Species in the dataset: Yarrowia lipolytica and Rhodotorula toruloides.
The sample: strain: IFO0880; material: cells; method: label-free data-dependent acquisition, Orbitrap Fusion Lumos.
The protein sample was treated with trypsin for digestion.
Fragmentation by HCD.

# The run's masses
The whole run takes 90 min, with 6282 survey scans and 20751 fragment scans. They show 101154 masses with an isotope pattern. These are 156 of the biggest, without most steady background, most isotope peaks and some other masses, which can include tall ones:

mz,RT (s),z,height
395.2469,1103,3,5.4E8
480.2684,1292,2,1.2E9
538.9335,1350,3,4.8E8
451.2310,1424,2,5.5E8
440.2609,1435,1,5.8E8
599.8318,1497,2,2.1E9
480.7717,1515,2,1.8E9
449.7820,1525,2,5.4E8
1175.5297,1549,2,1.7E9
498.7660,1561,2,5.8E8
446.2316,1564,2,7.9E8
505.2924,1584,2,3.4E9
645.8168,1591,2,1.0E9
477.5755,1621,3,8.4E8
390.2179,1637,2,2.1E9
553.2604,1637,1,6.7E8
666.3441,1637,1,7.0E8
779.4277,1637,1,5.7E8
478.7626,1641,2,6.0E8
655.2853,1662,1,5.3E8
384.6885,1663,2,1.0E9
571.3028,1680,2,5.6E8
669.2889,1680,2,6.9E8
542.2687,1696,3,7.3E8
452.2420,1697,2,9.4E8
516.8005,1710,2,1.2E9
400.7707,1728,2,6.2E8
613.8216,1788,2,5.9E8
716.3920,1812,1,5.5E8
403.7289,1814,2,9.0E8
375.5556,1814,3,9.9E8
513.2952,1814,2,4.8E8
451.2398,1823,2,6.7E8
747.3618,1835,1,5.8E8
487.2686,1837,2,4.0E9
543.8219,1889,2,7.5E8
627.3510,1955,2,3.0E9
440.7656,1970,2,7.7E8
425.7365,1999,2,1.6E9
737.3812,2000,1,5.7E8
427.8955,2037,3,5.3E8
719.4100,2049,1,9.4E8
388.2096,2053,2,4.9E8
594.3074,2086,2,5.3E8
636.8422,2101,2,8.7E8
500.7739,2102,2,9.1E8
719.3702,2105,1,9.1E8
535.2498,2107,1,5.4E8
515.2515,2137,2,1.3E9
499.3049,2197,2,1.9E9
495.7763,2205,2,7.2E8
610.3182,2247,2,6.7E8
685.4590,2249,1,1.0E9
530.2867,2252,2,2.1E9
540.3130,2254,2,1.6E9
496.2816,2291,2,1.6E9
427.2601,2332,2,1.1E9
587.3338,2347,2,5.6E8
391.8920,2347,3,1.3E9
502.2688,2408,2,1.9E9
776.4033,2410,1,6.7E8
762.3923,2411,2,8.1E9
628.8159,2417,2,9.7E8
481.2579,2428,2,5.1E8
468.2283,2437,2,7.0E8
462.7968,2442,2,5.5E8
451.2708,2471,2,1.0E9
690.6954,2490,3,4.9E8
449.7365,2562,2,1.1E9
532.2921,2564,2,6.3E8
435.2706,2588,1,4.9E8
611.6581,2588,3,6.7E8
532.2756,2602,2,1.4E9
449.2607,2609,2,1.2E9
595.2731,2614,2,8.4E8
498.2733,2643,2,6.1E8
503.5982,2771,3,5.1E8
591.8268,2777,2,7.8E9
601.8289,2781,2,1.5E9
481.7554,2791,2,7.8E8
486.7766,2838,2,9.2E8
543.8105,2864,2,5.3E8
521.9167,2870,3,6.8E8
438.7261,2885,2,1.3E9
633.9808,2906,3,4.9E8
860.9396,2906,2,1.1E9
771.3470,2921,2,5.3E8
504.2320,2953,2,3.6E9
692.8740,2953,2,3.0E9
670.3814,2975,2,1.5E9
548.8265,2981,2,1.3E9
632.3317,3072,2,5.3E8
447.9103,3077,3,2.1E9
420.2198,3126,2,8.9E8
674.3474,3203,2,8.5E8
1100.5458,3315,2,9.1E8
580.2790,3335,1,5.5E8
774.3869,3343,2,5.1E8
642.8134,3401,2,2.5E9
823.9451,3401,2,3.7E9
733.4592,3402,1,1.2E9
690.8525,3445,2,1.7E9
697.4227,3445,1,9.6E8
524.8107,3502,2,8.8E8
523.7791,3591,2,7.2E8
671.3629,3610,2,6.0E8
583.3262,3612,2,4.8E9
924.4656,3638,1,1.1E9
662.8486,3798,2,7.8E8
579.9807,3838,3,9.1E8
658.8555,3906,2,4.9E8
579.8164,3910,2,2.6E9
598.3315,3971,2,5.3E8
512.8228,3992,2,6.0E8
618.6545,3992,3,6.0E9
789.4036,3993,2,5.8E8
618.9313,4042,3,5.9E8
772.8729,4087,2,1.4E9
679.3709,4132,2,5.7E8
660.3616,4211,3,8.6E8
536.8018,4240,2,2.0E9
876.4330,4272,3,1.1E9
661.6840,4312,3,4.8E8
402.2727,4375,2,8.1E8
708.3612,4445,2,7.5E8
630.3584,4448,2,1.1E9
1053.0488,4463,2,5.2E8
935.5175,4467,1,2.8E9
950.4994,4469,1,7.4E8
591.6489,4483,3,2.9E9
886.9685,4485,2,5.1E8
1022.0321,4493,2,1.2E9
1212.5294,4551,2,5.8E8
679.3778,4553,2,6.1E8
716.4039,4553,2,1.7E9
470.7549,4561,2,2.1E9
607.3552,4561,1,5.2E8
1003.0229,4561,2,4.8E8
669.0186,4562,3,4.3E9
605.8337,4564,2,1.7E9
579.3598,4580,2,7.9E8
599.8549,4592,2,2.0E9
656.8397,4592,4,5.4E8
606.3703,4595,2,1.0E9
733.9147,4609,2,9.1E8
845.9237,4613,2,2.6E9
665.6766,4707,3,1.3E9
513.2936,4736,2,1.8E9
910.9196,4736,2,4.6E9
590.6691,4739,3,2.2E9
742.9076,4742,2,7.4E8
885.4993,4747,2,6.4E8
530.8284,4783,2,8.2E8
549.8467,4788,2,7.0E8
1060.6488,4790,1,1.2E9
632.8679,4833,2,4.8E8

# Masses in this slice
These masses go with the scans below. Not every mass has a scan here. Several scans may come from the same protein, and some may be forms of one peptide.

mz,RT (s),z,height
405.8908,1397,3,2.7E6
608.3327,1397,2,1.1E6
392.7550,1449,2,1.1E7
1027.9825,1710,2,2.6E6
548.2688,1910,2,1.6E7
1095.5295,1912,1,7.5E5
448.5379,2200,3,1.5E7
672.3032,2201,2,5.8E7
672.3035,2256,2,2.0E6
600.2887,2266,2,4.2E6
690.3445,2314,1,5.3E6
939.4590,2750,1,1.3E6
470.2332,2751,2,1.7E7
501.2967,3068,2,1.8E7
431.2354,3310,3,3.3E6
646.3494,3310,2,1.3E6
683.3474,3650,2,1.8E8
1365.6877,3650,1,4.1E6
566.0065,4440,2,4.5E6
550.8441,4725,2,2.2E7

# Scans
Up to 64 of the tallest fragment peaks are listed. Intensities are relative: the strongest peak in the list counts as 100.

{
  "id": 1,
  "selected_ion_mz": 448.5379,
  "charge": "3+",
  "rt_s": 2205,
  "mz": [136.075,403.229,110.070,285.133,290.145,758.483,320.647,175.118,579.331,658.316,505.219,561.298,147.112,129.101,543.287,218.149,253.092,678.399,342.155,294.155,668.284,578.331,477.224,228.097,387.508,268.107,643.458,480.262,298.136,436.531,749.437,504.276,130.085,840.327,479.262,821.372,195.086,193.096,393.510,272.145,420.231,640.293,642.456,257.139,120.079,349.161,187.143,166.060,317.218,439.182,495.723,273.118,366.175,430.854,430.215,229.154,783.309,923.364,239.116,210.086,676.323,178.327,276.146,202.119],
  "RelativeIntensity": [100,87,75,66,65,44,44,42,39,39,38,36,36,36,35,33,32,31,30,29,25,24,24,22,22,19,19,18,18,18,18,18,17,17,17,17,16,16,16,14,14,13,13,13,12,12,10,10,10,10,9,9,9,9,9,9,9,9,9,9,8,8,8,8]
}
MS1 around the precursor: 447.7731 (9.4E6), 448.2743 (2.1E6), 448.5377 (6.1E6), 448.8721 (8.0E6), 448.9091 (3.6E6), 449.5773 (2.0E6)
Peak assignments: 175.12 -> y1, 290.15 -> y2, 403.23 -> y3, 202.12 -> y3++, 504.28 -> y4, 561.30 -> y5, 676.32 -> y6, 285.13 -> b2, 342.16 -> b3, 505.22 -> b4, 668.28 -> b5, 783.31 -> b6, 840.33 -> b7, 273.12 -> y2-NH3, 543.29 -> y5-H2O, 272.15 -> y5-H2O++, 658.32 -> y6-H2O, 821.37 -> y7-H2O, 923.36 -> b8-H2O, 257.14 -> a2, 477.22 -> a4, 195.09 -> int(HG), 110.07 -> immonium H, 120.08 -> immonium F, 136.08 -> immonium Y
Match: FHGYYDGTIDR
ID confidence: almost certain, 99%
From: U3 snoRNP-associated protein Rrp5 (AAT19DRAFT_14371, A0A2T0ABG3)
Likely also present: HDLIVVAK, charge 2, m/z 447.77; its peaks: 147.11 -> y1, 218.15 -> y2, 253.09 -> b2, 317.22 -> y3, 366.18 -> b3, 479.26 -> b4, 578.33 -> b5, 642.46 -> y6

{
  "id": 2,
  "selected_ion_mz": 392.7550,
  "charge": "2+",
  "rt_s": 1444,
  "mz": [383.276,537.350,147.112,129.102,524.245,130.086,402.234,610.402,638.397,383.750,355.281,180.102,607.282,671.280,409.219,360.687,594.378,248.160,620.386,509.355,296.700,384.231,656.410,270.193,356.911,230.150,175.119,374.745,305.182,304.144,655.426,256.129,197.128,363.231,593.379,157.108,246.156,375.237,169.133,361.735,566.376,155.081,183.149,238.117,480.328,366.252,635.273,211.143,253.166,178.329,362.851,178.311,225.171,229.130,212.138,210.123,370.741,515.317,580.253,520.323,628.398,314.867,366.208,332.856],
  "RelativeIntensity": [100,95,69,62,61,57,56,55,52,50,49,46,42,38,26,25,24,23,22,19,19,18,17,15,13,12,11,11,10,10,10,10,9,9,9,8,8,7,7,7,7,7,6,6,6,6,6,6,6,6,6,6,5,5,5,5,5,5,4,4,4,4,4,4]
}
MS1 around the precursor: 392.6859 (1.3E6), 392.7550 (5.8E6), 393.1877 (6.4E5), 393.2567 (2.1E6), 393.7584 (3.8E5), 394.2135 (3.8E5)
Peak assignments: 147.11 -> y1, 248.16 -> y2, 305.18 -> y3, 402.23 -> y4, 515.32 -> y5, 628.40 -> y6, 270.19 -> b2, 383.28 -> b3, 480.33 -> b4, 537.35 -> b5, 638.40 -> b6, 129.10 -> y1-H2O, 130.09 -> y1-NH3, 230.15 -> y2-H2O, 253.17 -> b2-NH3, 366.25 -> b3-NH3, 520.32 -> b5-NH3, 620.39 -> b6-H2O, 355.28 -> a3, 509.36 -> a5, 610.40 -> a6, 383.75 -> precursor-H2O++, 155.08 -> int(PG), 183.15 -> int(IP-CO), 211.14 -> int(IP), 238.12 -> int(PGT-H2O), 256.13 -> int(PGT)
Match: RLIPGTK
ID confidence: almost certain, 99%
From: U3 snoRNP-associated protein Rrp5 (AAT19DRAFT_14371, A0A2T0ABG3)

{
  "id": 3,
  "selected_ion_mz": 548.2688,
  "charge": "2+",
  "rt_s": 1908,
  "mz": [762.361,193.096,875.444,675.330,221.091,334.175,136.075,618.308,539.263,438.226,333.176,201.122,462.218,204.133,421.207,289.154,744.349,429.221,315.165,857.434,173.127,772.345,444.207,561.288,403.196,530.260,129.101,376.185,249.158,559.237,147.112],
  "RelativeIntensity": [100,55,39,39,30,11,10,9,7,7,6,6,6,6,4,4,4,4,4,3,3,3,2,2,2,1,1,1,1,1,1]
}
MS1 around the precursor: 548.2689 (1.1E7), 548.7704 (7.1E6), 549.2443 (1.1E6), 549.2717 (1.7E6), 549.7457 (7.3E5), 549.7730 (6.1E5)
Peak assignments: 147.11 -> y1, 204.13 -> y2, 333.18 -> y3, 462.22 -> y4, 561.29 -> y5, 618.31 -> y6, 675.33 -> y7, 762.36 -> y8, 875.44 -> y9, 438.23 -> y9++, 221.09 -> b2, 334.18 -> b3, 421.21 -> b4, 129.10 -> y1-H2O, 315.17 -> y3-H2O, 444.21 -> y4-H2O, 744.35 -> y8-H2O, 857.43 -> y9-H2O, 429.22 -> y9-H2O++, 403.20 -> b4-H2O, 193.10 -> a2, 539.26 -> precursor-H2O++, 173.13 -> int(LS-CO), 201.12 -> int(LS), 136.08 -> immonium Y
Match: GYLSGGVEEGK
ID confidence: almost certain, 99%
From: S-formylglutathione hydrolase (FGENESH: predicted gene_10.302, A0A0K3CIW3)

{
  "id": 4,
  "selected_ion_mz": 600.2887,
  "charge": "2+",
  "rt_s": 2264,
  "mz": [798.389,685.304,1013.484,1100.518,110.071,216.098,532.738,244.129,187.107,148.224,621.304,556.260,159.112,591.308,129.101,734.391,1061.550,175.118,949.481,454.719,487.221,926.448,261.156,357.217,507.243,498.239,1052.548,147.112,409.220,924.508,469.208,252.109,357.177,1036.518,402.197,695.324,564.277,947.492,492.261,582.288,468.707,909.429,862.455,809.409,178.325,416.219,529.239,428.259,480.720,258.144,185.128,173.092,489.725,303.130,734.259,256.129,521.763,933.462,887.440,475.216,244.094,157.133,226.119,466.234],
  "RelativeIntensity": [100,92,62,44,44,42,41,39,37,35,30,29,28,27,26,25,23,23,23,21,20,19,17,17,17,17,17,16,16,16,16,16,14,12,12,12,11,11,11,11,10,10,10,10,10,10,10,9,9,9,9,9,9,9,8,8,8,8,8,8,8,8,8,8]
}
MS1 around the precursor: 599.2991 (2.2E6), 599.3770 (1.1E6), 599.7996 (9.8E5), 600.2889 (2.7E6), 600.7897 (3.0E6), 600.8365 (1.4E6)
Peak assignments: 175.12 -> y1, 409.22 -> y3, 556.26 -> y4, 685.30 -> y5, 798.39 -> y6, 926.45 -> y7, 1013.48 -> y8, 507.24 -> y8++, 1100.52 -> y9, 187.11 -> b2, 402.20 -> b4, 492.26 -> y4-CH4SO, 621.30 -> y5-CH4SO, 734.39 -> y6-CH4SO, 862.46 -> y7-CH4SO, 909.43 -> y7-NH3, 454.72 -> y7-H2O++, 949.48 -> y8-CH4SO, 498.24 -> y8-H2O++, 1036.52 -> y9-CH4SO, 256.13 -> b3-H2O, 159.11 -> a2, 216.10 -> int(SQ), 303.13 -> int(SSQ), 416.22 -> int(SSQI)
Match: VSSQIEM[Oxidation]SFR
ID confidence: almost certain, 99%
From: U3 snoRNP-associated protein Rrp5 (AAT19DRAFT_14371, A0A2T0ABG3)

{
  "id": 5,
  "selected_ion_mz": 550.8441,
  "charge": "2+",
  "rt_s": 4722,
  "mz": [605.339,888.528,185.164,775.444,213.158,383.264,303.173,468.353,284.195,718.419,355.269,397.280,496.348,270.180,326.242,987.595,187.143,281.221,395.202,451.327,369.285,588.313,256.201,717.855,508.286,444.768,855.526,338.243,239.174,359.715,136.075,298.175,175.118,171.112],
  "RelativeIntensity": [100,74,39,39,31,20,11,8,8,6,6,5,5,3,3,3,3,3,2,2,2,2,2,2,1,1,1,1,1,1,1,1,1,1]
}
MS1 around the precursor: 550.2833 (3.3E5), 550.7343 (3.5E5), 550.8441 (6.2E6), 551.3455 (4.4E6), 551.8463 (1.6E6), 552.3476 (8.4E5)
Peak assignments: 175.12 -> y1, 395.20 -> y3, 508.29 -> y4, 605.34 -> y5, 303.17 -> y5++, 718.42 -> y6, 359.72 -> y6++, 775.44 -> y7, 888.53 -> y8, 444.77 -> y8++, 987.60 -> y9, 213.16 -> b2, 326.24 -> b3, 383.26 -> b4, 496.35 -> b5, 588.31 -> y5-NH3, 185.16 -> a2, 355.27 -> a4, 468.35 -> a5, 171.11 -> int(LG), 270.18 -> int(VLG), 284.20 -> int(LGI), 136.08 -> immonium Y
Match: LVLGIPLYGR
ID confidence: almost certain, 99%
From: chitinase (FGENESH: predicted gene_3.292, A0A0K3CBQ9)

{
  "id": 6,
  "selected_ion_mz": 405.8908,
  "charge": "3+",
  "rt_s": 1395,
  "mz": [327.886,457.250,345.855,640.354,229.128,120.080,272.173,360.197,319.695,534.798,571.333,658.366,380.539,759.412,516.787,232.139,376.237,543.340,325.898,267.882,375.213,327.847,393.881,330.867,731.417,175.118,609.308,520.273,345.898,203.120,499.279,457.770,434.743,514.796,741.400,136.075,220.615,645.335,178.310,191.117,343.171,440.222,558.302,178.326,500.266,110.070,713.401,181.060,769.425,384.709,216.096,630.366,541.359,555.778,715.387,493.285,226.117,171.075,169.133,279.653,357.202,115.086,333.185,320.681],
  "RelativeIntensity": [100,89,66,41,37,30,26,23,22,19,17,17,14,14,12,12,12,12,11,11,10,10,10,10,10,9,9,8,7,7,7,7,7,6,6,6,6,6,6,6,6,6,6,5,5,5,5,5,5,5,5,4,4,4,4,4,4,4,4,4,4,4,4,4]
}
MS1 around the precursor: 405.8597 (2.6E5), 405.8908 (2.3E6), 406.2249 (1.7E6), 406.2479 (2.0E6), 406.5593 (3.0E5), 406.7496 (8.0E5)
Peak assignments: 175.12 -> y1, 232.14 -> y2, 360.20 -> y3, 457.25 -> y4, 229.13 -> y4++, 558.30 -> y5, 279.65 -> y5++, 645.34 -> y6, 499.28 -> y9++, 534.80 -> y10++, 375.21 -> b3, 571.33 -> b5, 658.37 -> b6, 759.41 -> b7, 343.17 -> y3-NH3, 440.22 -> y4-NH3, 220.62 -> y4-NH3++, 357.20 -> b3-H2O, 640.35 -> b6-H2O, 320.68 -> b6-H2O++, 741.40 -> b7-H2O, 191.12 -> a2, 543.34 -> a5, 630.37 -> a6, 731.42 -> a7, 226.12 -> int(PQ), 120.08 -> immonium F
Match: FARPVSTPQGR
ID confidence: almost certain, 99%
From: chitinase (FGENESH: predicted gene_3.292, A0A0K3CBQ9)

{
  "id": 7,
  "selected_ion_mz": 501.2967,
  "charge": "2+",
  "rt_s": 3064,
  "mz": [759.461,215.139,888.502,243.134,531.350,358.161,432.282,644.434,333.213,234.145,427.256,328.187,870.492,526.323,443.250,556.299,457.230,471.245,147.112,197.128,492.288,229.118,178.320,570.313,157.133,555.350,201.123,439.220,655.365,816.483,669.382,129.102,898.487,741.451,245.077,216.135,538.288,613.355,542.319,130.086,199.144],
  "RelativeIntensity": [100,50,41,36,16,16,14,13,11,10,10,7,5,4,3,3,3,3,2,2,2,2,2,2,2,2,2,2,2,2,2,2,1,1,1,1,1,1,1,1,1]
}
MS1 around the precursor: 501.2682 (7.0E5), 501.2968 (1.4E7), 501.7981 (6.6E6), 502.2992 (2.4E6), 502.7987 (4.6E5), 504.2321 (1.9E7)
Peak assignments: 147.11 -> y1, 234.15 -> y2, 333.21 -> y3, 432.28 -> y4, 531.35 -> y5, 644.43 -> y6, 759.46 -> y7, 888.50 -> y8, 243.13 -> b2, 358.16 -> b3, 471.25 -> b4, 570.31 -> b5, 669.38 -> b6, 129.10 -> y1-H2O, 130.09 -> y1-NH3, 216.14 -> y2-H2O, 741.45 -> y7-H2O, 870.49 -> y8-H2O, 215.14 -> a2, 443.25 -> a4, 542.32 -> a5, 492.29 -> precursor-H2O++, 199.14 -> int(VV), 201.12 -> int(DL-CO), 229.12 -> int(DL), 245.08 -> int(ED), 328.19 -> int(DLV), 427.26 -> int(DLVV), 457.23 -> int(EDLV)
Match: LEDLVVVSK
ID confidence: almost certain, 99%
From: U3 snoRNP-associated protein Rrp5 (AAT19DRAFT_14371, A0A2T0ABG3)

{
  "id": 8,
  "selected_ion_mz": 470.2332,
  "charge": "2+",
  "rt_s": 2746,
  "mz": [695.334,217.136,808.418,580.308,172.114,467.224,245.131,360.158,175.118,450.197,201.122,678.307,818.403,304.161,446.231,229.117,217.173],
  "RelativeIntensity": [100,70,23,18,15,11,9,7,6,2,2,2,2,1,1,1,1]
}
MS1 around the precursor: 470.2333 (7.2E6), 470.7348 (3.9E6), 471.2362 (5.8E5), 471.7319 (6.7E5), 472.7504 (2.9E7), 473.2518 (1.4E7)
Peak assignments: 175.12 -> y1, 304.16 -> y2, 467.22 -> y3, 580.31 -> y4, 695.33 -> y5, 808.42 -> y6, 245.13 -> b2, 360.16 -> b3, 450.20 -> y3-NH3, 678.31 -> y5-NH3, 217.14 -> a2, 201.12 -> int(ID-CO), 229.12 -> int(ID)
Match: MIDIYER
ID confidence: almost certain, 99%
From: U3 snoRNP-associated protein Rrp5 (AAT19DRAFT_14371, A0A2T0ABG3)

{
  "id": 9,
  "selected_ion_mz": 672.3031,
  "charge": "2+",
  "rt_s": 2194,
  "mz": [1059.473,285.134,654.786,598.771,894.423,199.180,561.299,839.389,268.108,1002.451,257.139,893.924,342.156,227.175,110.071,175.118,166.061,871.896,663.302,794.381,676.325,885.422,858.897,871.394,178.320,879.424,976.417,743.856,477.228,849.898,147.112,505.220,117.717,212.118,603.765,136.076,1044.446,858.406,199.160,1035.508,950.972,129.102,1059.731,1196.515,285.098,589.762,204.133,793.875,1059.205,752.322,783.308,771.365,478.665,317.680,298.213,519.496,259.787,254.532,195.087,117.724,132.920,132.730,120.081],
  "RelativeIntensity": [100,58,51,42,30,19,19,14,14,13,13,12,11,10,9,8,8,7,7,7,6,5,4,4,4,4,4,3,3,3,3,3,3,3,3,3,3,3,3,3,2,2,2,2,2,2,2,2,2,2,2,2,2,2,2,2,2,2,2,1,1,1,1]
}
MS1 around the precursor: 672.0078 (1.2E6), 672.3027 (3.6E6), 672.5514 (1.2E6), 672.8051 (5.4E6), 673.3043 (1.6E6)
Same neutral mass as scan 1, in a different charge state and at about the same time. Shared peaks include that scan's b2, b3, b4, b6, y1, y5 and y6.
Peak assignments: 175.12 -> y1, 561.30 -> y5, 676.33 -> y6, 839.39 -> y7, 1002.45 -> y8, 1059.47 -> y9, 598.77 -> y10++, 285.13 -> b2, 342.16 -> b3, 505.22 -> b4, 783.31 -> b6, 589.76 -> y10-H2O++, 257.14 -> a2, 477.23 -> a4, 663.30 -> precursor-H2O++, 195.09 -> int(HG), 110.07 -> immonium H, 120.08 -> immonium F, 136.08 -> immonium Y
Match: FHGYYDGTIDR
ID confidence: almost certain, 99%
From: U3 snoRNP-associated protein Rrp5 (AAT19DRAFT_14371, A0A2T0ABG3)

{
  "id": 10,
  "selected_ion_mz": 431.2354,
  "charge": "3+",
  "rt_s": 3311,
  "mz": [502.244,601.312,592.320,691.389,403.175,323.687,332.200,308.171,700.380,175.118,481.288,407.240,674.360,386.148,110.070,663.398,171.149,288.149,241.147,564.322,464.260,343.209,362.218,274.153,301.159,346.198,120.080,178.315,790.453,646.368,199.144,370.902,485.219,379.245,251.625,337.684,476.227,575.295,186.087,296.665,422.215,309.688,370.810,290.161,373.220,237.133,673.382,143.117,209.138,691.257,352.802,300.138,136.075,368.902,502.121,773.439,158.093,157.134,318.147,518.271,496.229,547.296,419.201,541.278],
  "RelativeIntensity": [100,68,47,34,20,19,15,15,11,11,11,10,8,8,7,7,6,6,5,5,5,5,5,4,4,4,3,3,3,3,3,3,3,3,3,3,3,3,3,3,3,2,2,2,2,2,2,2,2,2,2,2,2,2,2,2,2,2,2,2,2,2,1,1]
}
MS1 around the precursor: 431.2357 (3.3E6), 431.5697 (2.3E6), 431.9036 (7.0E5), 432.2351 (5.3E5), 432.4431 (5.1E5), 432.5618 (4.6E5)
Peak assignments: 175.12 -> y1, 403.18 -> y2, 502.24 -> y3, 251.63 -> y3++, 601.31 -> y4, 301.16 -> y4++, 700.38 -> y5, 308.17 -> b3, 407.24 -> b4, 464.26 -> b5, 592.32 -> b6, 296.67 -> b6++, 691.39 -> b7, 346.20 -> b7++, 790.45 -> b8, 158.09 -> y1-NH3, 386.15 -> y2-NH3, 485.22 -> y3-NH3, 290.16 -> b3-H2O, 575.30 -> b6-NH3, 288.15 -> b6-NH3++, 673.38 -> b7-H2O, 674.36 -> b7-NH3, 337.68 -> b7-NH3++, 143.12 -> a2, 379.25 -> a4, 564.32 -> a6, 171.15 -> int(VV-CO), 186.09 -> int(GQ), 199.14 -> int(VV), 209.14 -> int(HV-CO), 237.13 -> int(HV), 422.22 -> int(HVGQ), 110.07 -> immonium H
Match: GLHVGQVVVC[Nethylmaleimide]R
ID confidence: almost certain, 99%
From: U3 snoRNP-associated protein Rrp5 (AAT19DRAFT_14371, A0A2T0ABG3)

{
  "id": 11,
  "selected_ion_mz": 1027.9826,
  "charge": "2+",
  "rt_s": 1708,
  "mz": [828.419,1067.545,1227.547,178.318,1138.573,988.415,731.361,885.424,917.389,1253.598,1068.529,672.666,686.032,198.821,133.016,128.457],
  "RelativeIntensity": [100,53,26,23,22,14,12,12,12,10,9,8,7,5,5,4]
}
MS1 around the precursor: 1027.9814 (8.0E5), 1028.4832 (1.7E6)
Peak assignments: 731.36 -> y7, 828.42 -> y8, 1067.55 -> y11, 1138.57 -> y12, 1253.60 -> y13, 885.42 -> y19++, 917.39 -> b10, 988.42 -> b11, 1227.55 -> b14
Match: TPSPSSSSADAPAAPPPSSTSR
ID confidence: highly likely, 90%
From: Mediator of RNA polymerase II transcription subunit 14 (FGENESH: predicted gene_3.513, A0A0K3CG79)

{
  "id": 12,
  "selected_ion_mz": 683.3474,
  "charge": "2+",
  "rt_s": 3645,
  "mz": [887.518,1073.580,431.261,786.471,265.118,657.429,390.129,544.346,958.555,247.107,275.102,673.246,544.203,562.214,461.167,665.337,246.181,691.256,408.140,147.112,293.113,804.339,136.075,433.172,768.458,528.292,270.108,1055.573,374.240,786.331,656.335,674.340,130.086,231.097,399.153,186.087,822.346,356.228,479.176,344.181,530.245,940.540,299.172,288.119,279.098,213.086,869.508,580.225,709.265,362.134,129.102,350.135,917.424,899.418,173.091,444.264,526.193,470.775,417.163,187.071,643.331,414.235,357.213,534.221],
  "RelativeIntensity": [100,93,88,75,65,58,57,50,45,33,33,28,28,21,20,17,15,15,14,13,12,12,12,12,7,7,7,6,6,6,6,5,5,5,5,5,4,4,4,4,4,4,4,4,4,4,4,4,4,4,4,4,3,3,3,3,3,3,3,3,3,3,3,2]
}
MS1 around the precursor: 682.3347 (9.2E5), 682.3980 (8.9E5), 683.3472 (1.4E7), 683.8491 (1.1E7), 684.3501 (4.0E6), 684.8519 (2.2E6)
Peak assignments: 147.11 -> y1, 246.18 -> y2, 374.24 -> y3, 431.26 -> y4, 544.35 -> y5, 657.43 -> y6, 786.47 -> y7, 887.52 -> y8, 444.26 -> y8++, 958.56 -> y9, 1073.58 -> y10, 293.11 -> b2, 408.14 -> b3, 479.18 -> b4, 580.23 -> b5, 709.27 -> b6, 822.35 -> b7, 129.10 -> y1-H2O, 130.09 -> y1-NH3, 356.23 -> y3-H2O, 357.21 -> y3-NH3, 414.24 -> y4-NH3, 768.46 -> y7-H2O, 869.51 -> y8-H2O, 940.54 -> y9-H2O, 470.78 -> y9-H2O++, 1055.57 -> y10-H2O, 528.29 -> y10-H2O++, 275.10 -> b2-H2O, 390.13 -> b3-H2O, 461.17 -> b4-H2O, 562.21 -> b5-H2O, 691.26 -> b6-H2O, 804.34 -> b7-H2O, 917.42 -> b8-H2O, 265.12 -> a2, 674.34 -> precursor-H2O++, 173.09 -> int(AT), 186.09 -> int(GQ), 187.07 -> int(DA), 213.09 -> int(TE-H2O), 231.10 -> int(TE), 270.11 -> int(DAT-H2O), 279.10 -> int(YD), 288.12 -> int(DAT), 299.17 -> int(IGQ), 344.18 -> int(TEL), 350.14 -> int(YDA), 417.16 -> int(DATE), 136.08 -> immonium Y
Match: EYDATELIGQVK
ID confidence: almost certain, 99%
From: S-formylglutathione hydrolase (FGENESH: predicted gene_10.302, A0A0K3CIW3)

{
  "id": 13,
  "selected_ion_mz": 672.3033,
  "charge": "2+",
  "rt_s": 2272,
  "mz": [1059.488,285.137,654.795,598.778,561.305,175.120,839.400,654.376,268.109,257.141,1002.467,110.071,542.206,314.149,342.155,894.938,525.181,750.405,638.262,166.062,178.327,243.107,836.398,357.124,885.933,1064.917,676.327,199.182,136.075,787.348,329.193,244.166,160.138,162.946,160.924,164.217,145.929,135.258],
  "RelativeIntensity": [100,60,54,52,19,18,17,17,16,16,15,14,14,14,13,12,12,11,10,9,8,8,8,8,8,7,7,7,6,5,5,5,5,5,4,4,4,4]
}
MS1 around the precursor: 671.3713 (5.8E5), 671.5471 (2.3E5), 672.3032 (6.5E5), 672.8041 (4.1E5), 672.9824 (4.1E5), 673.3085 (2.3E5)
Same neutral mass as scan 1, at another charge. The peaks in common include that scan's b2, b3, y1, y5 and y6.
Peak assignments: 175.12 -> y1, 561.31 -> y5, 676.33 -> y6, 839.40 -> y7, 1002.47 -> y8, 1059.49 -> y9, 598.78 -> y10++, 285.14 -> b2, 342.16 -> b3, 257.14 -> a2, 110.07 -> immonium H, 136.08 -> immonium Y
Match: FHGYYDGTIDR
ID confidence: almost certain, 99%
From: U3 snoRNP-associated protein Rrp5 (AAT19DRAFT_14371, A0A2T0ABG3)

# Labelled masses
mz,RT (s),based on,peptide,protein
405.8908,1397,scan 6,FARPVSTPQGR,chitinase (A0A0K3CBQ9)
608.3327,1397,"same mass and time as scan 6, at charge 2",FARPVSTPQGR,chitinase (A0A0K3CBQ9)
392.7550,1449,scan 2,RLIPGTK,U3 snoRNP-associated protein Rrp5 (A0A2T0ABG3)
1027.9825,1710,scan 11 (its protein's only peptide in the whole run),TPSPSSSSADAPAAPPPSSTSR,Mediator of RNA polymerase II transcription subunit 14 (A0A0K3CG79) (rests on one peptide)
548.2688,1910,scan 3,GYLSGGVEEGK,S-formylglutathione hydrolase (A0A0K3CIW3)
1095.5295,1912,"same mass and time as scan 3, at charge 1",GYLSGGVEEGK,S-formylglutathione hydrolase (A0A0K3CIW3)
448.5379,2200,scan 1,FHGYYDGTIDR,U3 snoRNP-associated protein Rrp5 (A0A2T0ABG3)
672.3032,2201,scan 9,FHGYYDGTIDR,U3 snoRNP-associated protein Rrp5 (A0A2T0ABG3)
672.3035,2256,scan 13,FHGYYDGTIDR,U3 snoRNP-associated protein Rrp5 (A0A2T0ABG3)
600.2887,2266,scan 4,VSSQIEM[Oxidation]SFR,U3 snoRNP-associated protein Rrp5 (A0A2T0ABG3)
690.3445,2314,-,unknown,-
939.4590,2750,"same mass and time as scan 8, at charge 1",MIDIYER,U3 snoRNP-associated protein Rrp5 (A0A2T0ABG3)
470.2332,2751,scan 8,MIDIYER,U3 snoRNP-associated protein Rrp5 (A0A2T0ABG3)
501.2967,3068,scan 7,LEDLVVVSK,U3 snoRNP-associated protein Rrp5 (A0A2T0ABG3)
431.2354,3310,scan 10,GLHVGQVVVC[Nethylmaleimide]R,U3 snoRNP-associated protein Rrp5 (A0A2T0ABG3)
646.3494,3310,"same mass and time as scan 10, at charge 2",GLHVGQVVVC[Nethylmaleimide]R,U3 snoRNP-associated protein Rrp5 (A0A2T0ABG3)
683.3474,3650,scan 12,EYDATELIGQVK,S-formylglutathione hydrolase (A0A0K3CIW3)
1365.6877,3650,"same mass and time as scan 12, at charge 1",EYDATELIGQVK,S-formylglutathione hydrolase (A0A0K3CIW3)
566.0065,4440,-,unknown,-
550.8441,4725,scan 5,LVLGIPLYGR,chitinase (A0A0K3CBQ9)

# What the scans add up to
- Scans 1, 2, 4, 7, 8, 9, 10 and 13: 6 peptides of U3 snoRNP-associated protein Rrp5 (AAT19DRAFT_14371, A0A2T0ABG3). These scans cover residues 160-166, 338-348, 404-414, 803-811, 1021-1030 and 1381-1387 of its 1560 residues.
- Scans 3 and 12: 2 peptides of S-formylglutathione hydrolase (FGENESH: predicted gene_10.302, A0A0K3CIW3). These scans cover residues 200-222 of its 300 residues.
- Scans 5 and 6: 2 peptides of chitinase (FGENESH: predicted gene_3.292, A0A0K3CBQ9). These scans cover residues 173-183 and 323-332 of its 466 residues.